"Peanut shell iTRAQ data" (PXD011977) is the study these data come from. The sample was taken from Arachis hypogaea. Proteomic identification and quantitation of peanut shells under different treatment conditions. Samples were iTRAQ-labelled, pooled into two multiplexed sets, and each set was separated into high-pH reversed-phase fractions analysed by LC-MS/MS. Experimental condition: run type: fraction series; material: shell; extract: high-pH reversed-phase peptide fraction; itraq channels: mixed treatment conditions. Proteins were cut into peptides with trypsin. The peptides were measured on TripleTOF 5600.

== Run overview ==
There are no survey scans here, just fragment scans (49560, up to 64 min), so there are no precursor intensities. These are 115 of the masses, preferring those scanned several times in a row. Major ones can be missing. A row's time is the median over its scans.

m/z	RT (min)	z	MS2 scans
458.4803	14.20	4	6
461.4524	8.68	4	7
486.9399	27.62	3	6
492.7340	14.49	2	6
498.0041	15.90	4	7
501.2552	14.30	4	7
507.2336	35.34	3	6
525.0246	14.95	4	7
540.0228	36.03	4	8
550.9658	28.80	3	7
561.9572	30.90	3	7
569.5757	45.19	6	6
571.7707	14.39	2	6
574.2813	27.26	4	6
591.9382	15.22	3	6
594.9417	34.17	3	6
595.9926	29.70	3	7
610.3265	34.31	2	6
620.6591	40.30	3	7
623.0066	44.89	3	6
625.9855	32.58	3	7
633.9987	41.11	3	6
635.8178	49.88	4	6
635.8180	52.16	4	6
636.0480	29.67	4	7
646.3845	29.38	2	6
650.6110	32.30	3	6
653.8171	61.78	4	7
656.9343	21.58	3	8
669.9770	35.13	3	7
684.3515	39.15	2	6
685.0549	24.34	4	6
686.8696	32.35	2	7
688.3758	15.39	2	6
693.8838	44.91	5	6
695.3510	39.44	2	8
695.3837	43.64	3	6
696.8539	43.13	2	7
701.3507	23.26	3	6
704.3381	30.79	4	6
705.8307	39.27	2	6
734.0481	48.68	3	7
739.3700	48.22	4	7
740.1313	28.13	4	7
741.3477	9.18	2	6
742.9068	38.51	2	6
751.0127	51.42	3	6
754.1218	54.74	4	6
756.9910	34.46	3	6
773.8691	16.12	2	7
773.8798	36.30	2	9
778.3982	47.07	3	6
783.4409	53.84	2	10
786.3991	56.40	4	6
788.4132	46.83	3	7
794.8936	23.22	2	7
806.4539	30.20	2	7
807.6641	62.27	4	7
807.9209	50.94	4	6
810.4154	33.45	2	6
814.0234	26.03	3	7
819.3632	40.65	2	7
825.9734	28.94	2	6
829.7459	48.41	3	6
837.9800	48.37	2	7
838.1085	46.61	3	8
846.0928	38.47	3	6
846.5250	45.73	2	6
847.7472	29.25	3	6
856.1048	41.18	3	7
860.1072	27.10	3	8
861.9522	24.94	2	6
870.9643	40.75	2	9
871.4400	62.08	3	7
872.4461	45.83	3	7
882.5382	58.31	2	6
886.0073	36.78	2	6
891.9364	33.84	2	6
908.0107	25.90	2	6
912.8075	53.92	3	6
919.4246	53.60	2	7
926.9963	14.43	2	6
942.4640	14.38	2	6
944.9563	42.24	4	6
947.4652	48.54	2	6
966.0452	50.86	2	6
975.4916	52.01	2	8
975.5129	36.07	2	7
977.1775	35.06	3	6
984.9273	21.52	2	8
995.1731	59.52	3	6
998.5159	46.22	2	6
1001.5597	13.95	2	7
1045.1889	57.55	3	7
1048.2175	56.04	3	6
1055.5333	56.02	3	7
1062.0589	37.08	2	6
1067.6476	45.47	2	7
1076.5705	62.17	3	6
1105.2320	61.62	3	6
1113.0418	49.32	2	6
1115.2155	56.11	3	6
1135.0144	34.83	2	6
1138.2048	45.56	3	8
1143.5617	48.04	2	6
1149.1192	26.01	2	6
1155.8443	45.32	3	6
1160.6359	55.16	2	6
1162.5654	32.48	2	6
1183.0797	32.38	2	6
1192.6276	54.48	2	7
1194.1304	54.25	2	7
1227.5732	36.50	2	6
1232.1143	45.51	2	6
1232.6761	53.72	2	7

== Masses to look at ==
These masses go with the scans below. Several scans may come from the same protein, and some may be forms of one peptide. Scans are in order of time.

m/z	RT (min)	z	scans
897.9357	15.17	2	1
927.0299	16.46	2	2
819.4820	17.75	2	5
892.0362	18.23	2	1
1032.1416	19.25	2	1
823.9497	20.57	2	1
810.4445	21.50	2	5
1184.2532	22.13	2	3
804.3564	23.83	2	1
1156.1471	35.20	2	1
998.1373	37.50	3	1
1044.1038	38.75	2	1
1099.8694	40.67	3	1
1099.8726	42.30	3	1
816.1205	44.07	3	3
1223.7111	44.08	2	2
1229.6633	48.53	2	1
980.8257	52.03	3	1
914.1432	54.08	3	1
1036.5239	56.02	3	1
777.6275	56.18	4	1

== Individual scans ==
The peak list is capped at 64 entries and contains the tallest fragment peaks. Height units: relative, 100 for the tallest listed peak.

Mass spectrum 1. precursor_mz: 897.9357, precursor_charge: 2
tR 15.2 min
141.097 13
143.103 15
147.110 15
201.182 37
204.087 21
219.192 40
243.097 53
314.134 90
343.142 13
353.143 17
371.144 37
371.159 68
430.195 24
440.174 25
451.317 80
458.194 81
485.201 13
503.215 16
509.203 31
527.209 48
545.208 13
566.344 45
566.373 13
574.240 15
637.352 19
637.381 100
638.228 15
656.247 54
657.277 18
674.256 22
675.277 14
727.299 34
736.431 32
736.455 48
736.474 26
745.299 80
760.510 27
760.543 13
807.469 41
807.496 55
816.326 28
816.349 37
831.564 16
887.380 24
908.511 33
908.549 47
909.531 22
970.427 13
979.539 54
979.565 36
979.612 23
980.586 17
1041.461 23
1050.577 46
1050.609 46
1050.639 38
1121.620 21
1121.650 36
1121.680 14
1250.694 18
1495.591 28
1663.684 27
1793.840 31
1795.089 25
Best match: [Acetyl]-AEAGSSEAAATAVADK[iTRAQ8plex] - near certain
Ions assigned:
141.097 13 = ?
143.103 15 = ?
147.110 15 = ?
201.182 37 = ?
204.087 21 = ?
219.192 40 = ?
243.097 53 = b2
314.134 90 = b3
343.142 13 = ?
353.143 17 = b4-H2O
371.144 37 = ?
371.159 68 = b4
430.195 24 = a5
440.174 25 = b5-H2O
451.317 80 = y1
458.194 81 = b5
485.201 13 = ?
503.215 16 = ?
509.203 31 = ?
527.209 48 = b6-H2O
545.208 13 = b6
566.344 45 = y2
566.373 13 = ?
574.240 15 = ?
637.352 19 = ?
637.381 100 = y3
638.228 15 = ?
656.247 54 = b7-H2O
657.277 18 = ?
674.256 22 = b7
675.277 14 = ?
727.299 34 = b8-H2O
736.431 32 = ?
736.455 48 = y4
736.474 26 = ?
745.299 80 = b8
760.510 27 = ?
760.543 13 = ?
807.469 41 = ?
807.496 55 = y5
816.326 28 = b9
816.349 37 = ?
831.564 16 = ?
887.380 24 = b10
908.511 33 = ?
908.549 47 = y6
909.531 22 = ?
970.427 13 = b11-H2O
979.539 54 = ?
979.565 36 = y7
979.612 23 = ?
980.586 17 = ?
1041.461 23 = b12-H2O
1050.577 46 = ?
1050.609 46 = y8
1050.639 38 = ?
1121.620 21 = ?
1121.650 36 = y9
1121.680 14 = ?
1250.694 18 = y10
1495.591 28 = ?
1663.684 27 = ?
1793.840 31 = ?
1795.089 25 = ?

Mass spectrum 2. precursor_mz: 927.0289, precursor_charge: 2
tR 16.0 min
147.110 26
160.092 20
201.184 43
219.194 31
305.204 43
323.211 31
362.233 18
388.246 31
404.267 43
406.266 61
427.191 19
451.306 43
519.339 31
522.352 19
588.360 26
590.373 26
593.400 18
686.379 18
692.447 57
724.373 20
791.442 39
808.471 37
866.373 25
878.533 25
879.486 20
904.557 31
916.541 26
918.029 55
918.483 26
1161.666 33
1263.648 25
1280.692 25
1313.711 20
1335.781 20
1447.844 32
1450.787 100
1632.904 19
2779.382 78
Best match: [iTRAQ8plex]-TISANIAAN[Deamidated]VAAK[iTRAQ8plex] - near certain
Ions assigned:
147.110 26 = ?
160.092 20 = ?
201.184 43 = ?
219.194 31 = ?
305.204 43 = ?
323.211 31 = ?
362.233 18 = ?
388.246 31 = ?
404.267 43 = ?
406.266 61 = b1
427.191 19 = ?
451.306 43 = y1
519.339 31 = b2
522.352 19 = y2
588.360 26 = b3-H2O
590.373 26 = ?
593.400 18 = y3
686.379 18 = ?
692.447 57 = y4
724.373 20 = ?
791.442 39 = b5
808.471 37 = ?
866.373 25 = ?
878.533 25 = y6
879.486 20 = ?
904.557 31 = b6
916.541 26 = ?
918.029 55 = parent-H2O²⁺
918.483 26 = ?
1161.666 33 = b9
1263.648 25 = ?
1280.692 25 = ?
1313.711 20 = b11-H2O
1335.781 20 = ?
1447.844 32 = y12
1450.787 100 = ?
1632.904 19 = ?
2779.382 78 = ?

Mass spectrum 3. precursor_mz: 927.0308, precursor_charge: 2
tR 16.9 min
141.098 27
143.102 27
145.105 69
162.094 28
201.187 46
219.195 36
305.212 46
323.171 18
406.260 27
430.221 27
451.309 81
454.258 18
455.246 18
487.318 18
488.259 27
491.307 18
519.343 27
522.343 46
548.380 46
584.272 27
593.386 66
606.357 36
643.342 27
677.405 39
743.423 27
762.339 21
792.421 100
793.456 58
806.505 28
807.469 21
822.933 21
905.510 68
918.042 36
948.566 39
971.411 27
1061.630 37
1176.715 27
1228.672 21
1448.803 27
The same precursor as scan 2. A modification may sit on another residue here, which would move the fragments between the two sites. The peaks in common include scan 2's b1, b2, y1, y2 and y3.
Best match: [iTRAQ8plex]-TISAN[Deamidated]IAANVAAK[iTRAQ8plex] - near certain
Ions assigned:
141.098 27 = ?
143.102 27 = ?
145.105 69 = ?
162.094 28 = ?
201.187 46 = ?
219.195 36 = ?
305.212 46 = intact tag
323.171 18 = ?
406.260 27 = b1
430.221 27 = ?
451.309 81 = y1
454.258 18 = ?
455.246 18 = ?
487.318 18 = ?
488.259 27 = ?
491.307 18 = ?
519.343 27 = b2
522.343 46 = y2
548.380 46 = ?
584.272 27 = ?
593.386 66 = y3
606.357 36 = b3
643.342 27 = ?
677.405 39 = b4
743.423 27 = ?
762.339 21 = ?
792.421 100 = b5
793.456 58 = ?
806.505 28 = y5
807.469 21 = ?
822.933 21 = ?
905.510 68 = b6
918.042 36 = parent-H2O²⁺
948.566 39 = y7
971.411 27 = ?
1061.630 37 = y8
1176.715 27 = y9
1228.672 21 = ?
1448.803 27 = ?

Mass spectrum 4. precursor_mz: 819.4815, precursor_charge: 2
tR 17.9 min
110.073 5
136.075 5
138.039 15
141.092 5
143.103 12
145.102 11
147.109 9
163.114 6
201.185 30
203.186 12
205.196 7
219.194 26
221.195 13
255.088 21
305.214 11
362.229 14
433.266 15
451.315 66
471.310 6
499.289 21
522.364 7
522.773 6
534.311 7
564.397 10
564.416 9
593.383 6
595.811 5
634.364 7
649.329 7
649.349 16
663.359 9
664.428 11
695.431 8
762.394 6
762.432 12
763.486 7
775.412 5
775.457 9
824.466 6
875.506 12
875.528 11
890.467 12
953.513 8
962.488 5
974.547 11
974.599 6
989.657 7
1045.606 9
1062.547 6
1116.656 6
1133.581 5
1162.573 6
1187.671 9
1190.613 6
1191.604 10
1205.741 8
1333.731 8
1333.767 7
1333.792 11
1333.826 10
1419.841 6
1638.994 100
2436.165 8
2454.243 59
Best match: [iTRAQ8plex]-QTDLLVAAAK[iTRAQ8plex] - near certain
Ions assigned:
110.073 5 = ?
136.075 5 = ?
138.039 15 = ?
141.092 5 = ?
143.103 12 = ?
145.102 11 = ?
147.109 9 = ?
163.114 6 = ?
201.185 30 = ?
203.186 12 = ?
205.196 7 = ?
219.194 26 = ?
221.195 13 = ?
255.088 21 = ?
305.214 11 = intact tag
362.229 14 = ?
433.266 15 = b1
451.315 66 = y1
471.310 6 = ?
499.289 21 = ?
522.364 7 = y2
522.773 6 = ?
534.311 7 = b2
564.397 10 = ?
564.416 9 = ?
593.383 6 = y3
595.811 5 = ?
634.364 7 = ?
649.329 7 = ?
649.349 16 = b3
663.359 9 = ?
664.428 11 = y4
695.431 8 = ?
762.394 6 = ?
762.432 12 = b4
763.486 7 = y5
775.412 5 = ?
775.457 9 = ?
824.466 6 = ?
875.506 12 = b5
875.528 11 = ?
890.467 12 = ?
953.513 8 = ?
962.488 5 = ?
974.547 11 = ?
974.599 6 = b6
989.657 7 = y7
1045.606 9 = b7
1062.547 6 = ?
1116.656 6 = b8
1133.581 5 = ?
1162.573 6 = ?
1187.671 9 = b9
1190.613 6 = ?
1191.604 10 = ?
1205.741 8 = y9
1333.731 8 = ?
1333.767 7 = ?
1333.792 11 = ?
1333.826 10 = ?
1419.841 6 = ?
1638.994 100 = ?
2436.165 8 = ?
2454.243 59 = ?

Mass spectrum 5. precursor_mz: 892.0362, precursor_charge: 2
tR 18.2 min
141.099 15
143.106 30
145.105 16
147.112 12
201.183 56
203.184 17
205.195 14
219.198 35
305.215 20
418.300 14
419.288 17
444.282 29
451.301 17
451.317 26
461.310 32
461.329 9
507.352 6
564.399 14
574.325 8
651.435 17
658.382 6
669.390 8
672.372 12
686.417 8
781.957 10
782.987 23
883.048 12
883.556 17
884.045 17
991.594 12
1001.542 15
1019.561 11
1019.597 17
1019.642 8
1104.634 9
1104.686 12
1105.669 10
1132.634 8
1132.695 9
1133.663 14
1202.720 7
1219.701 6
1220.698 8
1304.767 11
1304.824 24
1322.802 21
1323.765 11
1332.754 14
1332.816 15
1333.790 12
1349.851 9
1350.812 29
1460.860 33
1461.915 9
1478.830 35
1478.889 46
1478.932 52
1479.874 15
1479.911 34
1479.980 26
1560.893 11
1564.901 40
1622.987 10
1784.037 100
Best match: [iTRAQ8plex]-RPQGLYISLK[iTRAQ8plex] - near certain
Ions assigned:
141.099 15 = ?
143.106 30 = ?
145.105 16 = ?
147.112 12 = ?
201.183 56 = ?
203.184 17 = ?
205.195 14 = ?
219.198 35 = ?
305.215 20 = intact tag
418.300 14 = ?
419.288 17 = ?
444.282 29 = ?
451.301 17 = ?
451.317 26 = y1
461.310 32 = b1
461.329 9 = ?
507.352 6 = ?
564.399 14 = y2
574.325 8 = ?
651.435 17 = y3
658.382 6 = b9-NH3²⁺
669.390 8 = b3-NH3
672.372 12 = ?
686.417 8 = b3
781.957 10 = ?
782.987 23 = ?
883.048 12 = parent-H2O²⁺
883.556 17 = parent-NH3²⁺
884.045 17 = parent-NH3²⁺ iso1
991.594 12 = a6
1001.542 15 = ?
1019.561 11 = ?
1019.597 17 = b6
1019.642 8 = ?
1104.634 9 = ?
1104.686 12 = a7
1105.669 10 = ?
1132.634 8 = ?
1132.695 9 = b7
1133.663 14 = ?
1202.720 7 = b8-NH3
1219.701 6 = b8
1220.698 8 = b8 iso1
1304.767 11 = y9-H2O
1304.824 24 = ?
1322.802 21 = y9
1323.765 11 = ?
1332.754 14 = ?
1332.816 15 = b9
1333.790 12 = ?
1349.851 9 = ?
1350.812 29 = ?
1460.860 33 = ?
1461.915 9 = ?
1478.830 35 = ?
1478.889 46 = ?
1478.932 52 = ?
1479.874 15 = ?
1479.911 34 = ?
1479.980 26 = ?
1560.893 11 = ?
1564.901 40 = ?
1622.987 10 = ?
1784.037 100 = ?

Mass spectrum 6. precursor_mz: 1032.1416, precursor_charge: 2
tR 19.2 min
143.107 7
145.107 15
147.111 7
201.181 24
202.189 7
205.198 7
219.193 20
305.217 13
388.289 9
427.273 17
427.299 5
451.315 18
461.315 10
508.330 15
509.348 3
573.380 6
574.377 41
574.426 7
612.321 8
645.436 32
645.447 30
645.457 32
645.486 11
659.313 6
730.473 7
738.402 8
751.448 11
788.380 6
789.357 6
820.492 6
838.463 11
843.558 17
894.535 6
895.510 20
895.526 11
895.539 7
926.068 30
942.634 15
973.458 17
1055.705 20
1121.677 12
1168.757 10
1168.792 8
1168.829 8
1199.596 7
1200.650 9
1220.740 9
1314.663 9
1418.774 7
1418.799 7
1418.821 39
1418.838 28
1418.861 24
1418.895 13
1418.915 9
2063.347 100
Best match: VIK[iTRAQ8plex]PTVLIGSSGVGK[iTRAQ8plex] - near certain
Ions assigned:
143.107 7 = ?
145.107 15 = ?
147.111 7 = ?
201.181 24 = ?
202.189 7 = ?
205.198 7 = ?
219.193 20 = ?
305.217 13 = ?
388.289 9 = ?
427.273 17 = ?
427.299 5 = ?
451.315 18 = y1
461.315 10 = ?
508.330 15 = y2
509.348 3 = ?
573.380 6 = ?
574.377 41 = ?
574.426 7 = ?
612.321 8 = ?
645.436 32 = ?
645.447 30 = ?
645.457 32 = b3
645.486 11 = ?
659.313 6 = ?
730.473 7 = int. K[iTRAQ8plex]PTV
738.402 8 = ?
751.448 11 = y5
788.380 6 = ?
789.357 6 = ?
820.492 6 = y6-H2O
838.463 11 = ?
843.558 17 = b5
894.535 6 = ?
895.510 20 = y7
895.526 11 = ?
895.539 7 = ?
926.068 30 = y13²⁺
942.634 15 = b6
973.458 17 = ?
1055.705 20 = b7
1121.677 12 = y9
1168.757 10 = ?
1168.792 8 = b8
1168.829 8 = ?
1199.596 7 = ?
1200.650 9 = ?
1220.740 9 = y10
1314.663 9 = ?
1418.774 7 = ?
1418.799 7 = ?
1418.821 39 = ?
1418.838 28 = ?
1418.861 24 = y12
1418.895 13 = ?
1418.915 9 = ?
2063.347 100 = ?

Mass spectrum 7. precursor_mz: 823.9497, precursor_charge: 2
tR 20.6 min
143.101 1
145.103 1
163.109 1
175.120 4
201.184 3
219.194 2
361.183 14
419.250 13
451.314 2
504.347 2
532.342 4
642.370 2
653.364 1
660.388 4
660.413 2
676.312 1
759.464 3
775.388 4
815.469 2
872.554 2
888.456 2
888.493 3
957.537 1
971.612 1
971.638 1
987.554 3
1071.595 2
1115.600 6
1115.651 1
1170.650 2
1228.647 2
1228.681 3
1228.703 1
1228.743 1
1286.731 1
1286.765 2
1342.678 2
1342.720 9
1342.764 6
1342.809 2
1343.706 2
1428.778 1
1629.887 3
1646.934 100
Best match: [iTRAQ8plex]-NIQVIVVTDGER - near certain
Ions assigned:
143.101 1 = ?
145.103 1 = ?
163.109 1 = ?
175.120 4 = y1
201.184 3 = ?
219.194 2 = ?
361.183 14 = y3
419.250 13 = b1
451.314 2 = ?
504.347 2 = a2
532.342 4 = b2
642.370 2 = b3-H2O
653.364 1 = ?
660.388 4 = b3
660.413 2 = ?
676.312 1 = y6
759.464 3 = b4
775.388 4 = y7
815.469 2 = parent-NH3²⁺
872.554 2 = b5
888.456 2 = ?
888.493 3 = y8
957.537 1 = ?
971.612 1 = b6
971.638 1 = ?
987.554 3 = y9
1071.595 2 = ?
1115.600 6 = y10
1115.651 1 = ?
1170.650 2 = ?
1228.647 2 = ?
1228.681 3 = y11
1228.703 1 = ?
1228.743 1 = ?
1286.731 1 = ?
1286.765 2 = b9
1342.678 2 = ?
1342.720 9 = ?
1342.764 6 = ?
1342.809 2 = ?
1343.706 2 = ?
1428.778 1 = ?
1629.887 3 = ?
1646.934 100 = parent

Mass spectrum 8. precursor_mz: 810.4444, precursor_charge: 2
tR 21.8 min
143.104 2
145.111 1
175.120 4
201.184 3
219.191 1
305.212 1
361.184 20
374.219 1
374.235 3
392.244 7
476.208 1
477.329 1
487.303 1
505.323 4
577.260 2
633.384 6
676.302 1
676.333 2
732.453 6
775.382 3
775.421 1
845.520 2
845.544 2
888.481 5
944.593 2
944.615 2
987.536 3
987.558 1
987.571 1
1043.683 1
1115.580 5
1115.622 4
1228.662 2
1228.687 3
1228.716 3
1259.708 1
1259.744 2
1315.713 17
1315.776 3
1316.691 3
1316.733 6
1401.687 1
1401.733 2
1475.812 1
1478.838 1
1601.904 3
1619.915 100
Best match: [iTRAQ8plex]-SIQVIVVTDGER - near certain
Ions assigned:
143.104 2 = ?
145.111 1 = ?
175.120 4 = y1
201.184 3 = ?
219.191 1 = ?
305.212 1 = intact tag
361.184 20 = y3
374.219 1 = ?
374.235 3 = ?
392.244 7 = b1
476.208 1 = y4
477.329 1 = a2
487.303 1 = b2-H2O
505.323 4 = b2
577.260 2 = y5
633.384 6 = b3
676.302 1 = ?
676.333 2 = y6
732.453 6 = b4
775.382 3 = y7
775.421 1 = ?
845.520 2 = ?
845.544 2 = b5
888.481 5 = y8
944.593 2 = ?
944.615 2 = b6
987.536 3 = y9
987.558 1 = ?
987.571 1 = ?
1043.683 1 = b7
1115.580 5 = ?
1115.622 4 = y10
1228.662 2 = ?
1228.687 3 = y11
1228.716 3 = ?
1259.708 1 = ?
1259.744 2 = b9
1315.713 17 = ?
1315.776 3 = ?
1316.691 3 = ?
1316.733 6 = b10
1401.687 1 = ?
1401.733 2 = ?
1475.812 1 = ?
1478.838 1 = ?
1601.904 3 = ?
1619.915 100 = parent

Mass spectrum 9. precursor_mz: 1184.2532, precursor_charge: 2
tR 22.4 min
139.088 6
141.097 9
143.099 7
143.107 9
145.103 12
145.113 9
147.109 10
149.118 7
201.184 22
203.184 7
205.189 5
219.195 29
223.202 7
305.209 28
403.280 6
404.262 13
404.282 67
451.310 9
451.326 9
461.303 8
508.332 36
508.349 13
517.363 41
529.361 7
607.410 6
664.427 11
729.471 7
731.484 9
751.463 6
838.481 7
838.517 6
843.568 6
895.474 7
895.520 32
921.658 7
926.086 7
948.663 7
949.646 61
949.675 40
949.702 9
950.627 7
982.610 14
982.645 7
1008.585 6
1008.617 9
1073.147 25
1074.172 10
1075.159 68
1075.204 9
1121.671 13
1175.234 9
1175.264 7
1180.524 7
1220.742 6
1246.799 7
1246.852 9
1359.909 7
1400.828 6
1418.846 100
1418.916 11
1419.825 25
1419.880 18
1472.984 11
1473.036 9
Relative to scan 6, this peptide measures about 304.22 Da heavier. The peaks in common include scan 6's y1, y2, y5, y7, y9, y10, y12 and y13²⁺. Moved by the same mass: scan 6's b3 to 949.675, b6 to 1246.852, b7 to 1359.909, b8 to 1472.984.
Best match: [iTRAQ8plex]-VIK[iTRAQ8plex]PTVLIGSSGVGK[iTRAQ8plex] - near certain
Ions assigned:
139.088 6 = ?
141.097 9 = ?
143.099 7 = ?
143.107 9 = ?
145.103 12 = ?
145.113 9 = ?
147.109 10 = ?
149.118 7 = ?
201.184 22 = ?
203.184 7 = ?
205.189 5 = ?
219.195 29 = ?
223.202 7 = ?
305.209 28 = intact tag
403.280 6 = ?
404.262 13 = ?
404.282 67 = b1
451.310 9 = ?
451.326 9 = y1
461.303 8 = ?
508.332 36 = y2
508.349 13 = ?
517.363 41 = b2
529.361 7 = ?
607.410 6 = y3
664.427 11 = y4
729.471 7 = ?
731.484 9 = ?
751.463 6 = y5
838.481 7 = y6
838.517 6 = ?
843.568 6 = b11-H2O²⁺
895.474 7 = ?
895.520 32 = y7
921.658 7 = a3
926.086 7 = y13²⁺
948.663 7 = ?
949.646 61 = ?
949.675 40 = b3
949.702 9 = ?
950.627 7 = b14-NH3²⁺
982.610 14 = y14²⁺
982.645 7 = ?
1008.585 6 = y8
1008.617 9 = ?
1073.147 25 = ?
1074.172 10 = ?
1075.159 68 = ?
1075.204 9 = ?
1121.671 13 = y9
1175.234 9 = ?
1175.264 7 = parent-H2O²⁺
1180.524 7 = ?
1220.742 6 = y10
1246.799 7 = ?
1246.852 9 = b6
1359.909 7 = b7
1400.828 6 = y12-H2O
1418.846 100 = y12
1418.916 11 = ?
1419.825 25 = ?
1419.880 18 = ?
1472.984 11 = b8
1473.036 9 = ?

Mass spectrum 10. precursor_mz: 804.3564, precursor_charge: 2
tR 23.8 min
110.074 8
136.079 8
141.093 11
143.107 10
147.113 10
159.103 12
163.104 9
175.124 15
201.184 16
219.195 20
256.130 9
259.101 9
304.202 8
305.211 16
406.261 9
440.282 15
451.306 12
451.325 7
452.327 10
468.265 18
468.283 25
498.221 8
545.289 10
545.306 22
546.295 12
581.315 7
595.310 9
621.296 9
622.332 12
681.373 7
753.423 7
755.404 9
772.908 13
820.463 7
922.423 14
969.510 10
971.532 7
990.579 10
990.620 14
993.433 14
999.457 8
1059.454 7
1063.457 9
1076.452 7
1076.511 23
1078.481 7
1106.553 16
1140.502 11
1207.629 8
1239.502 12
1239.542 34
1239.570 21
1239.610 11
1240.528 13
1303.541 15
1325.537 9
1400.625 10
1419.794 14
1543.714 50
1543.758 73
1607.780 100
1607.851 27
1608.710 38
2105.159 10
Best match: [iTRAQ8plex]-YM[Oxidation]AMMDLQER - very likely
Ions assigned:
110.074 8 = ?
136.079 8 = Imm-Y
141.093 11 = ?
143.107 10 = ?
147.113 10 = ?
159.103 12 = ?
163.104 9 = ?
175.124 15 = y1
201.184 16 = ?
219.195 20 = ?
256.130 9 = ?
259.101 9 = ?
304.202 8 = ?
305.211 16 = intact tag
406.261 9 = ?
440.282 15 = a1
451.306 12 = ?
451.325 7 = ?
452.327 10 = ?
468.265 18 = ?
468.283 25 = b1
498.221 8 = ?
545.289 10 = ?
545.306 22 = y4
546.295 12 = ?
581.315 7 = ?
595.310 9 = ?
621.296 9 = ?
622.332 12 = ?
681.373 7 = ?
753.423 7 = ?
755.404 9 = ?
772.908 13 = ?
820.463 7 = ?
922.423 14 = y7
969.510 10 = ?
971.532 7 = ?
990.579 10 = ?
990.620 14 = ?
993.433 14 = y8
999.457 8 = b6-CH4SO
1059.454 7 = ?
1063.457 9 = b6
1076.452 7 = ?
1076.511 23 = y9-CH4SO
1078.481 7 = ?
1106.553 16 = ?
1140.502 11 = y9
1207.629 8 = ?
1239.502 12 = ?
1239.542 34 = ?
1239.570 21 = ?
1239.610 11 = ?
1240.528 13 = ?
1303.541 15 = ?
1325.537 9 = ?
1400.625 10 = ?
1419.794 14 = ?
1543.714 50 = ?
1543.758 73 = ?
1607.780 100 = parent
1607.851 27 = ?
1608.710 38 = ?
2105.159 10 = ?

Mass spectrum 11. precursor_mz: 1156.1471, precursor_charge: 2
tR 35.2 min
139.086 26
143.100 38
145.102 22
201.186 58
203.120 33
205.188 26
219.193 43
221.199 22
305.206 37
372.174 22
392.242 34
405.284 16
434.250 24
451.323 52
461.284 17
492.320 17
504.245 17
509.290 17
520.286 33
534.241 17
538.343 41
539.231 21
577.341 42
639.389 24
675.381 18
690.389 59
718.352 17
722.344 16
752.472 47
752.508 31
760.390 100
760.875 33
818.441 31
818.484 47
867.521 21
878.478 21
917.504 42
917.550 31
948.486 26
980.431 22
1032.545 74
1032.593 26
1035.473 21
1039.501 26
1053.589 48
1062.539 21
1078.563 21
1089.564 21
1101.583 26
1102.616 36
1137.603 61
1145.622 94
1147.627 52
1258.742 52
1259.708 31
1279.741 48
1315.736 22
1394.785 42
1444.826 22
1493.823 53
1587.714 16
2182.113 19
Best match: [iTRAQ8plex]-SQGLQVDLLGEDLTSK[iTRAQ8plex] - near certain
Ions assigned:
139.086 26 = ?
143.100 38 = ?
145.102 22 = ?
201.186 58 = ?
203.120 33 = ?
205.188 26 = ?
219.193 43 = ?
221.199 22 = ?
305.206 37 = ?
372.174 22 = ?
392.242 34 = b1
405.284 16 = ?
434.250 24 = ?
451.323 52 = y1
461.284 17 = ?
492.320 17 = a2
504.245 17 = ?
509.290 17 = ?
520.286 33 = b2
534.241 17 = ?
538.343 41 = y2
539.231 21 = ?
577.341 42 = b3
639.389 24 = y3
675.381 18 = ?
690.389 59 = b4
718.352 17 = ?
722.344 16 = ?
752.472 47 = y4
752.508 31 = ?
760.390 100 = ?
760.875 33 = ?
818.441 31 = ?
818.484 47 = b5
867.521 21 = y5
878.478 21 = ?
917.504 42 = ?
917.550 31 = b6
948.486 26 = ?
980.431 22 = ?
1032.545 74 = b7
1032.593 26 = ?
1035.473 21 = ?
1039.501 26 = ?
1053.589 48 = y7
1062.539 21 = ?
1078.563 21 = ?
1089.564 21 = ?
1101.583 26 = ?
1102.616 36 = ?
1137.603 61 = ?
1145.622 94 = b8
1147.627 52 = parent-NH3²⁺
1258.742 52 = b9
1259.708 31 = ?
1279.741 48 = y9
1315.736 22 = b10
1394.785 42 = y10
1444.826 22 = b11
1493.823 53 = y11
1587.714 16 = ?
2182.113 19 = ?

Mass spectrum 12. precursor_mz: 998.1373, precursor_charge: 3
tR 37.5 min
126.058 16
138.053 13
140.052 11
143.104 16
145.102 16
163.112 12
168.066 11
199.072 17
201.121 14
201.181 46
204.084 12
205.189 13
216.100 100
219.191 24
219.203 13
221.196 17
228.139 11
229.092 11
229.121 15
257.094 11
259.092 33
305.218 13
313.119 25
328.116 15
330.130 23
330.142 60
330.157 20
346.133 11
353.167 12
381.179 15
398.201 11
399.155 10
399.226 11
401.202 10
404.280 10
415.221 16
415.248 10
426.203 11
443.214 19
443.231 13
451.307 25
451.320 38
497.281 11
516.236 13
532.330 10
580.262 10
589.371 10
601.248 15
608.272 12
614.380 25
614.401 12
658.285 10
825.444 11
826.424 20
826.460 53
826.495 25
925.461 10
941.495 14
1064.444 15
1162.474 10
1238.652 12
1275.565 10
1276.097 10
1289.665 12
Best match: TNNIVAVEFDTFTNHGYQDPDYK[iTRAQ8plex] - very likely
Ions assigned:
126.058 16 = ?
138.053 13 = ?
140.052 11 = ?
143.104 16 = ?
145.102 16 = ?
163.112 12 = ?
168.066 11 = ?
199.072 17 = b2-NH3
201.121 14 = ?
201.181 46 = ?
204.084 12 = ?
205.189 13 = ?
216.100 100 = b2
219.191 24 = ?
219.203 13 = ?
221.196 17 = ?
228.139 11 = ?
229.092 11 = ?
229.121 15 = ?
257.094 11 = ?
259.092 33 = ?
305.218 13 = intact tag
313.119 25 = b3-NH3
328.116 15 = int. DPD
330.130 23 = ?
330.142 60 = b3
330.157 20 = ?
346.133 11 = ?
353.167 12 = ?
381.179 15 = ?
398.201 11 = ?
399.155 10 = ?
399.226 11 = int. VAVE
401.202 10 = ?
404.280 10 = ?
415.221 16 = ?
415.248 10 = ?
426.203 11 = b4-NH3
443.214 19 = ?
443.231 13 = b4
451.307 25 = ?
451.320 38 = y1
497.281 11 = ?
516.236 13 = ?
532.330 10 = ?
580.262 10 = ?
589.371 10 = ?
601.248 15 = ?
608.272 12 = ?
614.380 25 = y2
614.401 12 = ?
658.285 10 = ?
825.444 11 = ?
826.424 20 = ?
826.460 53 = y4
826.495 25 = ?
925.461 10 = ?
941.495 14 = y5
1064.444 15 = ?
1162.474 10 = ?
1238.652 12 = ?
1275.565 10 = ?
1276.097 10 = ?
1289.665 12 = y8

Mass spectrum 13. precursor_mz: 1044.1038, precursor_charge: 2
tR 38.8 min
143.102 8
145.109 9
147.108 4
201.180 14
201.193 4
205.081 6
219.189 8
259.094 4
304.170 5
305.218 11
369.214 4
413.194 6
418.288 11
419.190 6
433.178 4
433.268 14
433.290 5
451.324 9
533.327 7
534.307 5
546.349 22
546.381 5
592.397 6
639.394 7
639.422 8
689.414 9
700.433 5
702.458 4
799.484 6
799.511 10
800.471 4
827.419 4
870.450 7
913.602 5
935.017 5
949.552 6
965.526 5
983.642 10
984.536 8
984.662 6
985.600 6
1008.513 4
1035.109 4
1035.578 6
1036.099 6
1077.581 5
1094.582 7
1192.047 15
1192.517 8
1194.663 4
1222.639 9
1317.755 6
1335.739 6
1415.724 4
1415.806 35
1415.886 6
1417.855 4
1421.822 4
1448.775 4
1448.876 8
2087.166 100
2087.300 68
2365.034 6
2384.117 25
Best match: [iTRAQ8plex]-IRDLYEQIITSK[iTRAQ8plex] - very likely
Ions assigned:
143.102 8 = ?
145.109 9 = ?
147.108 4 = ?
201.180 14 = ?
201.193 4 = ?
205.081 6 = ?
219.189 8 = ?
259.094 4 = ?
304.170 5 = ?
305.218 11 = ?
369.214 4 = ?
413.194 6 = ?
418.288 11 = b1
419.190 6 = ?
433.178 4 = ?
433.268 14 = ?
433.290 5 = ?
451.324 9 = y1
533.327 7 = ?
534.307 5 = ?
546.349 22 = ?
546.381 5 = a2
592.397 6 = ?
639.394 7 = y3
639.422 8 = ?
689.414 9 = b3
700.433 5 = ?
702.458 4 = ?
799.484 6 = ?
799.511 10 = ?
800.471 4 = ?
827.419 4 = ?
870.450 7 = ?
913.602 5 = ?
935.017 5 = ?
949.552 6 = ?
965.526 5 = b5
983.642 10 = ?
984.536 8 = ?
984.662 6 = ?
985.600 6 = ?
1008.513 4 = ?
1035.109 4 = parent-H2O²⁺
1035.578 6 = parent-NH3²⁺
1036.099 6 = ?
1077.581 5 = b6-NH3
1094.582 7 = b6
1192.047 15 = ?
1192.517 8 = ?
1194.663 4 = a7
1222.639 9 = b7
1317.755 6 = b8-H2O
1335.739 6 = b8
1415.724 4 = ?
1415.806 35 = ?
1415.886 6 = ?
1417.855 4 = ?
1421.822 4 = ?
1448.775 4 = ?
1448.876 8 = b9
2087.166 100 = ?
2087.300 68 = ?
2365.034 6 = ?
2384.117 25 = ?

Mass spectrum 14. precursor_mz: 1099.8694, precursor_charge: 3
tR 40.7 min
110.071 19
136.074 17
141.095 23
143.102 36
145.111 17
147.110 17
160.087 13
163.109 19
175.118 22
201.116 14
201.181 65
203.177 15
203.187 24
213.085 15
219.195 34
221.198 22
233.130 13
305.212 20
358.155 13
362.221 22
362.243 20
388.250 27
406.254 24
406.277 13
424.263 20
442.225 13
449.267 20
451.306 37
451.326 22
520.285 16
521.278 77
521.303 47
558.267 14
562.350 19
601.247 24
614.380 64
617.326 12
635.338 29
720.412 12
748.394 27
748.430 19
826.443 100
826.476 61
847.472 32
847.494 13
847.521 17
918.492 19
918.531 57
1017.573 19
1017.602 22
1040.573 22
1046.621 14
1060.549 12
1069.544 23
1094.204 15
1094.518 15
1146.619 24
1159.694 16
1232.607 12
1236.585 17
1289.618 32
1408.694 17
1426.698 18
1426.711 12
Against scan 12, this peptide measures about 305.20 Da heavier. Recurring here: scan 12's y1, y2 and y4. Moved by the same mass: that scan's b3 to 635.338, b4 to 748.430.
Best match: [iTRAQ8plex]-TN[Deamidated]NIVAVEFDTFTNHGYQDPDYK[iTRAQ8plex] - likely; or [iTRAQ8plex]-TNN[Deamidated]IVAVEFDTFTNHGYQDPDYK[iTRAQ8plex] - long shot
Ions assigned (best match):
110.071 19 = Imm-H
136.074 17 = Imm-Y
141.095 23 = ?
143.102 36 = ?
145.111 17 = ?
147.110 17 = ?
160.087 13 = ?
163.109 19 = ?
175.118 22 = ?
201.116 14 = ?
201.181 65 = ?
203.177 15 = ?
203.187 24 = ?
213.085 15 = ?
219.195 34 = ?
221.198 22 = ?
233.130 13 = ?
305.212 20 = intact tag
358.155 13 = int. HGY
362.221 22 = ?
362.243 20 = ?
388.250 27 = ?
406.254 24 = b1
406.277 13 = ?
424.263 20 = ?
442.225 13 = int. N[Deamidated]NIV
449.267 20 = ?
451.306 37 = ?
451.326 22 = y1
520.285 16 = ?
521.278 77 = b2
521.303 47 = ?
558.267 14 = ?
562.350 19 = ?
601.247 24 = ?
614.380 64 = y2
617.326 12 = b3-H2O
635.338 29 = b3
720.412 12 = a4
748.394 27 = ?
748.430 19 = b4
826.443 100 = ?
826.476 61 = y4
847.472 32 = ?
847.494 13 = b5
847.521 17 = ?
918.492 19 = ?
918.531 57 = b6
1017.573 19 = ?
1017.602 22 = b7
1040.573 22 = ?
1046.621 14 = ?
1060.549 12 = ?
1069.544 23 = y6
1094.204 15 = parent-NH3³⁺
1094.518 15 = ?
1146.619 24 = b8
1159.694 16 = ?
1232.607 12 = y7
1236.585 17 = b19²⁺
1289.618 32 = y8
1408.694 17 = b10
1426.698 18 = y9
1426.711 12 = ?

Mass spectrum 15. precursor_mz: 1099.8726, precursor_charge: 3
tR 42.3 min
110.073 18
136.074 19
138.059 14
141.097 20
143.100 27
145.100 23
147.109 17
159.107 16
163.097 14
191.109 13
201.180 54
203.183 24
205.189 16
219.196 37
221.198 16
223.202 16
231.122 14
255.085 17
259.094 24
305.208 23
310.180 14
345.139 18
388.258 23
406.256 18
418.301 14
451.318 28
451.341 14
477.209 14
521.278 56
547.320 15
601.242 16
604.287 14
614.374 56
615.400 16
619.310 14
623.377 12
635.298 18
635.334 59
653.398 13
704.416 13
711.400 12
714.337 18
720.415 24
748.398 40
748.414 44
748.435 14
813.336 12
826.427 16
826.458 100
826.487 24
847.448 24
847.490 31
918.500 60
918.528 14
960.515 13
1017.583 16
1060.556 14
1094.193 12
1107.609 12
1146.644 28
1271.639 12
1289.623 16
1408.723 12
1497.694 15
Relative to scan 12, this peptide measures about 305.21 Da heavier. Shared peaks include that scan's y1, y2 and y4. Shifted by that mass: scan 12's b3 to 635.334.
Best match: [iTRAQ8plex]-TN[Deamidated]NIVAVEFDTFTNHGYQDPDYK[iTRAQ8plex] - very likely; or [iTRAQ8plex]-TNN[Deamidated]IVAVEFDTFTNHGYQDPDYK[iTRAQ8plex] - long shot
Ions assigned (best match):
110.073 18 = Imm-H
136.074 19 = Imm-Y
138.059 14 = ?
141.097 20 = ?
143.100 27 = ?
145.100 23 = ?
147.109 17 = ?
159.107 16 = ?
163.097 14 = ?
191.109 13 = ?
201.180 54 = ?
203.183 24 = ?
205.189 16 = ?
219.196 37 = ?
221.198 16 = ?
223.202 16 = ?
231.122 14 = ?
255.085 17 = ?
259.094 24 = ?
305.208 23 = intact tag
310.180 14 = ?
345.139 18 = ?
388.258 23 = ?
406.256 18 = b1
418.301 14 = ?
451.318 28 = y1
451.341 14 = ?
477.209 14 = ?
521.278 56 = b2
547.320 15 = ?
601.242 16 = ?
604.287 14 = ?
614.374 56 = y2
615.400 16 = ?
619.310 14 = ?
623.377 12 = ?
635.298 18 = ?
635.334 59 = b3
653.398 13 = ?
704.416 13 = ?
711.400 12 = y3-H2O
714.337 18 = ?
720.415 24 = a4
748.398 40 = ?
748.414 44 = b4
748.435 14 = ?
813.336 12 = ?
826.427 16 = ?
826.458 100 = y4
826.487 24 = ?
847.448 24 = ?
847.490 31 = b5
918.500 60 = ?
918.528 14 = b6
960.515 13 = ?
1017.583 16 = b7
1060.556 14 = ?
1094.193 12 = parent-NH3³⁺
1107.609 12 = ?
1146.644 28 = b8
1271.639 12 = y8-H2O
1289.623 16 = y8
1408.723 12 = b10
1497.694 15 = ?

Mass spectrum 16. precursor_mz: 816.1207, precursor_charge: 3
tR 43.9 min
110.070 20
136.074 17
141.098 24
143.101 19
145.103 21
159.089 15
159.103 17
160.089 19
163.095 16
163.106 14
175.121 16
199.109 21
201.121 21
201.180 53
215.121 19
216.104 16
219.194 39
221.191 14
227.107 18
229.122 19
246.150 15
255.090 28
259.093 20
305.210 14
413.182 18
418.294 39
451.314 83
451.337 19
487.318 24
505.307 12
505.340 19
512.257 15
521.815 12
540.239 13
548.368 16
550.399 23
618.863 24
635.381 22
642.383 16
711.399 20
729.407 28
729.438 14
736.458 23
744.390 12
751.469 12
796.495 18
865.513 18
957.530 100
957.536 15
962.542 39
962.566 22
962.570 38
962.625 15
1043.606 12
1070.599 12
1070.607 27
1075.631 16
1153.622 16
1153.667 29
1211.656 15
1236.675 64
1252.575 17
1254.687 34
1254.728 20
Best match: [iTRAQ8plex]-LSHSIDLTTVLPEWVK[iTRAQ8plex] - near certain
Ions assigned:
110.070 20 = Imm-H
136.074 17 = ?
141.098 24 = ?
143.101 19 = ?
145.103 21 = ?
159.089 15 = Imm-W
159.103 17 = ?
160.089 19 = ?
163.095 16 = ?
163.106 14 = ?
175.121 16 = ?
199.109 21 = ?
201.121 21 = ?
201.180 53 = ?
215.121 19 = ?
216.104 16 = ?
219.194 39 = ?
221.191 14 = ?
227.107 18 = ?
229.122 19 = ?
246.150 15 = ?
255.090 28 = ?
259.093 20 = ?
305.210 14 = intact tag
413.182 18 = int. PEW
418.294 39 = b1
451.314 83 = y1
451.337 19 = ?
487.318 24 = b2-H2O
505.307 12 = ?
505.340 19 = b2
512.257 15 = ?
521.815 12 = ?
540.239 13 = ?
548.368 16 = ?
550.399 23 = y2
618.863 24 = ?
635.381 22 = ?
642.383 16 = b3
711.399 20 = b4-H2O
729.407 28 = b4
729.438 14 = ?
736.458 23 = y3
744.390 12 = ?
751.469 12 = ?
796.495 18 = ?
865.513 18 = y4
957.530 100 = b6
957.536 15 = ?
962.542 39 = y14-H2O²⁺
962.566 22 = y5
962.570 38 = ?
962.625 15 = ?
1043.606 12 = ?
1070.599 12 = ?
1070.607 27 = b7
1075.631 16 = y6
1153.622 16 = ?
1153.667 29 = b8-H2O
1211.656 15 = ?
1236.675 64 = ?
1252.575 17 = ?
1254.687 34 = b9-H2O
1254.728 20 = ?

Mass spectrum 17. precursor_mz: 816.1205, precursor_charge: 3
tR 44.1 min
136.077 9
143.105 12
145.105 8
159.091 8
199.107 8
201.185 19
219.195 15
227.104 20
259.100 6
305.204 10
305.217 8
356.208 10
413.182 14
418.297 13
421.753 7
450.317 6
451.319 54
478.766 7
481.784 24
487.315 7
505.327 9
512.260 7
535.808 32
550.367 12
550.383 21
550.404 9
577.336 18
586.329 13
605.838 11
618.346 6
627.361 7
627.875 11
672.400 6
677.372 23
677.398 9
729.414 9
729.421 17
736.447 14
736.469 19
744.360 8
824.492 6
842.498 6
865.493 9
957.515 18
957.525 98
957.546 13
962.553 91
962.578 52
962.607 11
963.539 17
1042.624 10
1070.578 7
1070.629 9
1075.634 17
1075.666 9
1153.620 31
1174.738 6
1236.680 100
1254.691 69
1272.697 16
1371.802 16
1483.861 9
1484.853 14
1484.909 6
Same precursor as scan 16 and at about the same time. Shared peaks include scan 16's b4, b6, b7, y1, y3, y4, y5 and y6.
Best match: [iTRAQ8plex]-LSHSIDLTTVLPEWVK[iTRAQ8plex] - near certain
Ions assigned:
136.077 9 = ?
143.105 12 = ?
145.105 8 = ?
159.091 8 = Imm-W
199.107 8 = int. PE-CO
201.185 19 = ?
219.195 15 = ?
227.104 20 = int. PE
259.100 6 = ?
305.204 10 = ?
305.217 8 = ?
356.208 10 = b4-H2O²⁺
413.182 14 = int. PEW
418.297 13 = b1
421.753 7 = b5²⁺
450.317 6 = ?
451.319 54 = y1
478.766 7 = ?
481.784 24 = y5²⁺
487.315 7 = b2-H2O
505.327 9 = b2
512.260 7 = ?
535.808 32 = b7²⁺
550.367 12 = ?
550.383 21 = y2
550.404 9 = ?
577.336 18 = b8-H2O²⁺
586.329 13 = b8²⁺
605.838 11 = ?
618.346 6 = ?
627.361 7 = ?
627.875 11 = ?
672.400 6 = ?
677.372 23 = ?
677.398 9 = b10-H2O²⁺
729.414 9 = ?
729.421 17 = b4
736.447 14 = y10-H2O²⁺
736.469 19 = y3
744.360 8 = ?
824.492 6 = b5-H2O
842.498 6 = b5
865.493 9 = y4
957.515 18 = ?
957.525 98 = b6
957.546 13 = ?
962.553 91 = y5
962.578 52 = ?
962.607 11 = ?
963.539 17 = ?
1042.624 10 = a7
1070.578 7 = ?
1070.629 9 = b7
1075.634 17 = y6
1075.666 9 = ?
1153.620 31 = b8-H2O
1174.738 6 = y7
1236.680 100 = ?
1254.691 69 = b9-H2O
1272.697 16 = b9
1371.802 16 = b10
1483.861 9 = ?
1484.853 14 = b11
1484.909 6 = ?

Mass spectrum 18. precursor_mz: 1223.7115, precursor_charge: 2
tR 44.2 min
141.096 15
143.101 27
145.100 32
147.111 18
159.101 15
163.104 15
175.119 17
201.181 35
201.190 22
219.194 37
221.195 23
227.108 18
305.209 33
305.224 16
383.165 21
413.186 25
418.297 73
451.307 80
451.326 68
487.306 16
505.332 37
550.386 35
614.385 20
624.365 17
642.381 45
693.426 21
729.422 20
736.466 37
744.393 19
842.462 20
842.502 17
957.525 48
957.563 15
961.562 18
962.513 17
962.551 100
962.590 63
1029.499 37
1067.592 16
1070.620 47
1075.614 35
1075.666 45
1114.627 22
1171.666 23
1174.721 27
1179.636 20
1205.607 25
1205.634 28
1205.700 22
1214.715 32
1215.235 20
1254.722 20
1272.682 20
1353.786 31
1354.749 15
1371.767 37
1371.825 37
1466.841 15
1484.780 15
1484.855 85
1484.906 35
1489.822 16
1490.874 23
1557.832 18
Same neutral mass as scan 16, in a different charge state and at about the same time. Shared peaks include that scan's b3, b4, b6, b7, y1, y2, y3 and y5.
Best match: [iTRAQ8plex]-LSHSIDLTTVLPEWVK[iTRAQ8plex] - near certain
Ions assigned:
141.096 15 = ?
143.101 27 = ?
145.100 32 = ?
147.111 18 = ?
159.101 15 = ?
163.104 15 = ?
175.119 17 = ?
201.181 35 = ?
201.190 22 = ?
219.194 37 = ?
221.195 23 = ?
227.108 18 = ?
305.209 33 = intact tag
305.224 16 = ?
383.165 21 = ?
413.186 25 = int. PEW
418.297 73 = b1
451.307 80 = ?
451.326 68 = y1
487.306 16 = b2-H2O
505.332 37 = b2
550.386 35 = y2
614.385 20 = a3
624.365 17 = b3-H2O
642.381 45 = b3
693.426 21 = ?
729.422 20 = b4
736.466 37 = y3
744.393 19 = ?
842.462 20 = ?
842.502 17 = b5
957.525 48 = b6
957.563 15 = ?
961.562 18 = ?
962.513 17 = ?
962.551 100 = y5
962.590 63 = ?
1029.499 37 = ?
1067.592 16 = ?
1070.620 47 = b7
1075.614 35 = ?
1075.666 45 = y6
1114.627 22 = ?
1171.666 23 = b8
1174.721 27 = y7
1179.636 20 = ?
1205.607 25 = ?
1205.634 28 = ?
1205.700 22 = ?
1214.715 32 = parent-H2O²⁺
1215.235 20 = parent-NH3²⁺
1254.722 20 = b9-H2O
1272.682 20 = b9
1353.786 31 = b10-H2O
1354.749 15 = ?
1371.767 37 = b10
1371.825 37 = ?
1466.841 15 = b11-H2O
1484.780 15 = ?
1484.855 85 = b11
1484.906 35 = ?
1489.822 16 = ?
1490.874 23 = ?
1557.832 18 = ?

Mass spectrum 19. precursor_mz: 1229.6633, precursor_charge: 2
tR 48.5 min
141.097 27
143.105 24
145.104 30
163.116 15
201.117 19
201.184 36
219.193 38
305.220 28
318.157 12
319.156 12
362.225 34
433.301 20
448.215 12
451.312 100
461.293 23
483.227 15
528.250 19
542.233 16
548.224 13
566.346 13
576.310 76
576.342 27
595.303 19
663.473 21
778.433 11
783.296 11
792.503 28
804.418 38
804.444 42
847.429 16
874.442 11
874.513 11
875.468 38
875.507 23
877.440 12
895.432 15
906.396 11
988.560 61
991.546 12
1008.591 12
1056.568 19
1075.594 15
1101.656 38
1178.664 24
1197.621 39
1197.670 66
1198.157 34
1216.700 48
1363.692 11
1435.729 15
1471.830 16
Best match: [iTRAQ8plex]-GVDLDALLDM[Oxidation]STDELVK[iTRAQ8plex] - near certain
Ions assigned:
141.097 27 = ?
143.105 24 = ?
145.104 30 = ?
163.116 15 = ?
201.117 19 = ?
201.184 36 = ?
219.193 38 = ?
305.220 28 = ?
318.157 12 = ?
319.156 12 = ?
362.225 34 = b1
433.301 20 = a2
448.215 12 = ?
451.312 100 = y1
461.293 23 = b2
483.227 15 = ?
528.250 19 = ?
542.233 16 = ?
548.224 13 = ?
566.346 13 = ?
576.310 76 = ?
576.342 27 = b3
595.303 19 = ?
663.473 21 = y3
778.433 11 = ?
783.296 11 = ?
792.503 28 = y4
804.418 38 = ?
804.444 42 = b5
847.429 16 = ?
874.442 11 = ?
874.513 11 = ?
875.468 38 = b6
875.507 23 = ?
877.440 12 = ?
895.432 15 = ?
906.396 11 = ?
988.560 61 = b7
991.546 12 = y6-NH3
1008.591 12 = y6
1056.568 19 = ?
1075.594 15 = ?
1101.656 38 = b8
1178.664 24 = y8-CH4SO
1197.621 39 = ?
1197.670 66 = parent-CH4SO²⁺
1198.157 34 = parent-CH4SO²⁺ iso1
1216.700 48 = b9
1363.692 11 = b10
1435.729 15 = ?
1471.830 16 = ?

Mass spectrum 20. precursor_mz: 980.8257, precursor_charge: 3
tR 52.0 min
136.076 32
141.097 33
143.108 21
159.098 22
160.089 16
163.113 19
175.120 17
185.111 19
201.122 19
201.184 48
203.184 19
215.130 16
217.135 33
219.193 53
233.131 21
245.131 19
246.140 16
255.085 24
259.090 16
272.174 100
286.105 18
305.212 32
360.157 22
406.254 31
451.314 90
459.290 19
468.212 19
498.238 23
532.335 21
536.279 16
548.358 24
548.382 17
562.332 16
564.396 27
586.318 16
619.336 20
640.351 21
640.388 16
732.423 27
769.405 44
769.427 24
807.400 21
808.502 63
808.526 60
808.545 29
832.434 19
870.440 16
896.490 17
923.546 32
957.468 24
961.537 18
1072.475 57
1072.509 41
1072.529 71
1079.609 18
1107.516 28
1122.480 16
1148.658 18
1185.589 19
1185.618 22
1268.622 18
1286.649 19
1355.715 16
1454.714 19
Best match: [iTRAQ8plex]-TAYETSDITSVMDGELDPFIK[iTRAQ8plex] - near certain
Ions assigned:
136.076 32 = Imm-Y
141.097 33 = ?
143.108 21 = ?
159.098 22 = ?
160.089 16 = ?
163.113 19 = ?
175.120 17 = ?
185.111 19 = ?
201.122 19 = ?
201.184 48 = ?
203.184 19 = ?
215.130 16 = ?
217.135 33 = ?
219.193 53 = ?
233.131 21 = ?
245.131 19 = ?
246.140 16 = ?
255.085 24 = ?
259.090 16 = ?
272.174 100 = ?
286.105 18 = ?
305.212 32 = intact tag
360.157 22 = int. DPF
406.254 31 = b1
451.314 90 = y1
459.290 19 = b2-H2O
468.212 19 = ?
498.238 23 = ?
532.335 21 = ?
536.279 16 = ?
548.358 24 = ?
548.382 17 = ?
562.332 16 = ?
564.396 27 = y2
586.318 16 = ?
619.336 20 = ?
640.351 21 = b3
640.388 16 = ?
732.423 27 = ?
769.405 44 = b4
769.427 24 = ?
807.400 21 = ?
808.502 63 = ?
808.526 60 = y4
808.545 29 = ?
832.434 19 = ?
870.440 16 = b5
896.490 17 = ?
923.546 32 = y5
957.468 24 = b6
961.537 18 = ?
1072.475 57 = ?
1072.509 41 = b7
1072.529 71 = ?
1079.609 18 = ?
1107.516 28 = ?
1122.480 16 = ?
1148.658 18 = y7-NH3
1185.589 19 = b8
1185.618 22 = ?
1268.622 18 = b9-H2O
1286.649 19 = b9
1355.715 16 = ?
1454.714 19 = b11-H2O

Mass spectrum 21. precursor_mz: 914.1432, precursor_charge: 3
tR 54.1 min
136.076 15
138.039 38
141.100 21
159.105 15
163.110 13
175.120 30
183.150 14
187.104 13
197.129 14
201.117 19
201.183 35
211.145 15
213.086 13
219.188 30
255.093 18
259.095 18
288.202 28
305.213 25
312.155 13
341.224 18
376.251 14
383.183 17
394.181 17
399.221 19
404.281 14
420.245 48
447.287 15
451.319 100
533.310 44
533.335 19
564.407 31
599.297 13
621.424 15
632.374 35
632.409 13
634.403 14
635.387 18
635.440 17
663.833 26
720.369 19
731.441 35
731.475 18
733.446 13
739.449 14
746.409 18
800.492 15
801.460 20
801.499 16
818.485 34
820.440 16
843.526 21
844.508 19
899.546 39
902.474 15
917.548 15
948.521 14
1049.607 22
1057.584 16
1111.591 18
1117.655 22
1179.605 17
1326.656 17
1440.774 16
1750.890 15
Best match: [iTRAQ8plex]-RATGQEYSELLSEFMAAVK[iTRAQ8plex] via the M+2 peak - very likely
Ions assigned:
136.076 15 = Imm-Y
138.039 38 = ?
141.100 21 = ?
159.105 15 = ?
163.110 13 = ?
175.120 30 = ?
183.150 14 = ?
187.104 13 = ?
197.129 14 = ?
201.117 19 = ?
201.183 35 = ?
211.145 15 = ?
213.086 13 = ?
219.188 30 = ?
255.093 18 = ?
259.095 18 = ?
288.202 28 = ?
305.213 25 = intact tag
312.155 13 = ?
341.224 18 = ?
376.251 14 = ?
383.183 17 = ?
394.181 17 = ?
399.221 19 = ?
404.281 14 = ?
420.245 48 = ?
447.287 15 = ?
451.319 100 = y1
533.310 44 = ?
533.335 19 = ?
564.407 31 = ?
599.297 13 = b8²⁺
621.424 15 = y3
632.374 35 = ?
632.409 13 = ?
634.403 14 = ?
635.387 18 = ?
635.440 17 = ?
663.833 26 = b9²⁺
720.369 19 = b10²⁺
731.441 35 = ?
731.475 18 = ?
733.446 13 = ?
739.449 14 = ?
746.409 18 = ?
800.492 15 = b5-H2O
801.460 20 = b5-NH3
801.499 16 = b5-H2O iso1
818.485 34 = b5
820.440 16 = b12²⁺
843.526 21 = ?
844.508 19 = ?
899.546 39 = ?
902.474 15 = ?
917.548 15 = ?
948.521 14 = ?
1049.607 22 = ?
1057.584 16 = ?
1111.591 18 = ?
1117.655 22 = ?
1179.605 17 = b8-H2O
1326.656 17 = b9
1440.774 16 = ?
1750.890 15 = b13-H2O

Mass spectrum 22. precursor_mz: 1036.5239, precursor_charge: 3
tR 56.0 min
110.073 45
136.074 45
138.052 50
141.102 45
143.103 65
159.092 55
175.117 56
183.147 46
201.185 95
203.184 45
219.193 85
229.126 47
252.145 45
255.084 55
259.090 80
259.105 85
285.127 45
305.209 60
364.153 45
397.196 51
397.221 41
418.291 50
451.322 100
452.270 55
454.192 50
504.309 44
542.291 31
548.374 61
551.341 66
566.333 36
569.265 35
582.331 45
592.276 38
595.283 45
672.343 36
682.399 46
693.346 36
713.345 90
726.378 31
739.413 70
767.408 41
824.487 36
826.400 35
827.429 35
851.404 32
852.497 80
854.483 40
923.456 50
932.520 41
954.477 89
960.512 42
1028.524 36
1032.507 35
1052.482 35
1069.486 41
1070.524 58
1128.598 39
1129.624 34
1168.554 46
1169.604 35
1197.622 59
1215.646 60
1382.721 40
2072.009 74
Best match: [iTRAQ8plex]-FVMGLFESPLADNTLVDQLGSQEHR - near certain
Ions assigned:
110.073 45 = Imm-H
136.074 45 = ?
138.052 50 = ?
141.102 45 = ?
143.103 65 = ?
159.092 55 = ?
175.117 56 = y1
183.147 46 = ?
201.185 95 = ?
203.184 45 = ?
219.193 85 = ?
229.126 47 = ?
252.145 45 = ?
255.084 55 = ?
259.090 80 = ?
259.105 85 = ?
285.127 45 = ?
305.209 60 = intact tag
364.153 45 = int. FES
397.196 51 = ?
397.221 41 = ?
418.291 50 = ?
451.322 100 = ?
452.270 55 = b1
454.192 50 = ?
504.309 44 = ?
542.291 31 = ?
548.374 61 = ?
551.341 66 = b2
566.333 36 = ?
569.265 35 = y4
582.331 45 = ?
592.276 38 = ?
595.283 45 = ?
672.343 36 = ?
682.399 46 = b3
693.346 36 = ?
713.345 90 = y6
726.378 31 = ?
739.413 70 = b4
767.408 41 = ?
824.487 36 = a5
826.400 35 = y7
827.429 35 = ?
851.404 32 = ?
852.497 80 = b5
854.483 40 = ?
923.456 50 = ?
932.520 41 = ?
954.477 89 = y8
960.512 42 = ?
1028.524 36 = ?
1032.507 35 = ?
1052.482 35 = y9-NH3
1069.486 41 = y9
1070.524 58 = ?
1128.598 39 = b7
1129.624 34 = ?
1168.554 46 = y10
1169.604 35 = ?
1197.622 59 = b8-H2O
1215.646 60 = b8
1382.721 40 = y12
2072.009 74 = ?

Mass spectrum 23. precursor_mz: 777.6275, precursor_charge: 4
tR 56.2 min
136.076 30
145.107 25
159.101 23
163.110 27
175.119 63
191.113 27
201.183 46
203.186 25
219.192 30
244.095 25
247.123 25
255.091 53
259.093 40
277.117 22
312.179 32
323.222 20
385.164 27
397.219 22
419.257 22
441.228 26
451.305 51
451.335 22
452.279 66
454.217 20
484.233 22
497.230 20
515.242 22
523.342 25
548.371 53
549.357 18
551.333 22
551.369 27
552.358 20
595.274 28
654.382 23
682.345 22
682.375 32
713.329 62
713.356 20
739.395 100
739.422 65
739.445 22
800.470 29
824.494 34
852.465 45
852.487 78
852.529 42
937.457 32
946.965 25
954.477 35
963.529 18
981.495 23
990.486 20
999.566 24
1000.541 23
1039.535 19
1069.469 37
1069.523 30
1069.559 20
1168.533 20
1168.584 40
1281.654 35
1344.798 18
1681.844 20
The same neutral mass as scan 22, at another charge and at about the same time. The peaks in common include scan 22's b1, b2, b4, b5, y1, y6 and y8.
Best match: [iTRAQ8plex]-FVMGLFESPLADNTLVDQLGSQEHR - near certain
Ions assigned:
136.076 30 = ?
145.107 25 = ?
159.101 23 = ?
163.110 27 = ?
175.119 63 = y1
191.113 27 = ?
201.183 46 = ?
203.186 25 = ?
219.192 30 = ?
244.095 25 = ?
247.123 25 = ?
255.091 53 = ?
259.093 40 = ?
277.117 22 = ?
312.179 32 = y2
323.222 20 = ?
385.164 27 = ?
397.219 22 = ?
419.257 22 = ?
441.228 26 = y3
451.305 51 = ?
451.335 22 = ?
452.279 66 = b1
454.217 20 = ?
484.233 22 = ?
497.230 20 = ?
515.242 22 = ?
523.342 25 = a2
548.371 53 = ?
549.357 18 = ?
551.333 22 = b2
551.369 27 = ?
552.358 20 = ?
595.274 28 = ?
654.382 23 = a3
682.345 22 = ?
682.375 32 = b3
713.329 62 = y6
713.356 20 = ?
739.395 100 = ?
739.422 65 = b4
739.445 22 = ?
800.470 29 = ?
824.494 34 = a5
852.465 45 = ?
852.487 78 = b5
852.529 42 = ?
937.457 32 = y8-NH3
946.965 25 = y17²⁺
954.477 35 = y8
963.529 18 = ?
981.495 23 = y18-H2O²⁺
990.486 20 = y18²⁺
999.566 24 = b6
1000.541 23 = ?
1039.535 19 = ?
1069.469 37 = ?
1069.523 30 = y9
1069.559 20 = ?
1168.533 20 = ?
1168.584 40 = y10
1281.654 35 = y11
1344.798 18 = ?
1681.844 20 = ?

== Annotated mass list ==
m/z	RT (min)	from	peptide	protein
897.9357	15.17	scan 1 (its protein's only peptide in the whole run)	[Acetyl]-AEAGSSEAAATAVADK[iTRAQ8plex]	Cellulose synthase (A0A444ZRH8) (rests on one peptide)
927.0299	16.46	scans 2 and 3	[iTRAQ8plex]-TISAN[Deamidated]IAANVAAK[iTRAQ8plex]	Malic enzyme (A0A445D2W2)
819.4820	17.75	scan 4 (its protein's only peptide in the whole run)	[iTRAQ8plex]-QTDLLVAAAK[iTRAQ8plex]	3-deoxy-8-phosphooctulonate synthase (A0A445DCB5) (rests on one peptide)
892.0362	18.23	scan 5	[iTRAQ8plex]-RPQGLYISLK[iTRAQ8plex]	Malic enzyme (A0A445D2W2)
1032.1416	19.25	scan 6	VIK[iTRAQ8plex]PTVLIGSSGVGK[iTRAQ8plex]	Malic enzyme (A0A445D2W2)
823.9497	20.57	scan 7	[iTRAQ8plex]-NIQVIVVTDGER	a variant or close relative of Malic enzyme (A0A445D2W2)
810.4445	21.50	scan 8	[iTRAQ8plex]-SIQVIVVTDGER	Malic enzyme (A0A445D2W2)
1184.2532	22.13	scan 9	[iTRAQ8plex]-VIK[iTRAQ8plex]PTVLIGSSGVGK[iTRAQ8plex]	Malic enzyme (A0A445D2W2)
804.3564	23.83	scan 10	[iTRAQ8plex]-YM[Oxidation]AMMDLQER	a variant or close relative of Malic enzyme (A0A445D2W2)
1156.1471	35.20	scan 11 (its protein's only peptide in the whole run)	[iTRAQ8plex]-SQGLQVDLLGEDLTSK[iTRAQ8plex]	5-amino-6-(5-phosphoribosylamino)uracil reductase (A0A445DCR2) (rests on one peptide)
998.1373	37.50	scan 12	TNNIVAVEFDTFTNHGYQDPDYK[iTRAQ8plex]	Legume lectin domain-containing protein (A0A444XRU7)
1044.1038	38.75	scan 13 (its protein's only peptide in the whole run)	[iTRAQ8plex]-IRDLYEQIITSK[iTRAQ8plex]	Phosphoribulokinase (A0A444WVJ5) (rests on one peptide)
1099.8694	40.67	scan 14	[iTRAQ8plex]-TN[Deamidated]NIVAVEFDTFTNHGYQDPDYK[iTRAQ8plex] (site uncertain)	Legume lectin domain-containing protein (A0A444XRU7)
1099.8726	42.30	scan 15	[iTRAQ8plex]-TN[Deamidated]NIVAVEFDTFTNHGYQDPDYK[iTRAQ8plex] (site uncertain)	Legume lectin domain-containing protein (A0A444XRU7)
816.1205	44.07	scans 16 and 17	[iTRAQ8plex]-LSHSIDLTTVLPEWVK[iTRAQ8plex]	Legume lectin domain-containing protein (A0A444XRU7)
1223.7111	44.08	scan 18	[iTRAQ8plex]-LSHSIDLTTVLPEWVK[iTRAQ8plex]	Legume lectin domain-containing protein (A0A444XRU7)
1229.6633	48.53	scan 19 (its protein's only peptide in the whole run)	[iTRAQ8plex]-GVDLDALLDM[Oxidation]STDELVK[iTRAQ8plex]	Protein FAR1-RELATED SEQUENCE (A0A445CKC1) (rests on one peptide)
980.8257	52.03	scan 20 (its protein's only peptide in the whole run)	[iTRAQ8plex]-TAYETSDITSVMDGELDPFIK[iTRAQ8plex]	Prokaryotic-type class I peptide chain release factors domain-containing protein (A0A445DCM6) (rests on one peptide)
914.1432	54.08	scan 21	[iTRAQ8plex]-RATGQEYSELLSEFMAAVK[iTRAQ8plex] via the M+2 peak	Malic enzyme (A0A445D2W2)
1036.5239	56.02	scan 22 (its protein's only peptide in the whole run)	[iTRAQ8plex]-FVMGLFESPLADNTLVDQLGSQEHR	Beta-glucosidase (A0A445B1N9) (rests on one peptide)
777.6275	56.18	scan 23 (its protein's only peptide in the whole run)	[iTRAQ8plex]-FVMGLFESPLADNTLVDQLGSQEHR	Beta-glucosidase (A0A445B1N9) (rests on one peptide)

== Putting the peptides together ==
- Scans 2, 3, 5, 6, 7, 8, 9, 10 and 21: 7 peptides of Malic enzyme (Ahy_A05g023259, A0A445D2W2) or of its close relatives.
- Scans 12, 14, 15, 16, 17 and 18: 2 peptides of Legume lectin domain-containing protein (Ahy_B09g098661, A0A444XRU7). These scans cover residues 152-174 and 227-242 of its 320 residues.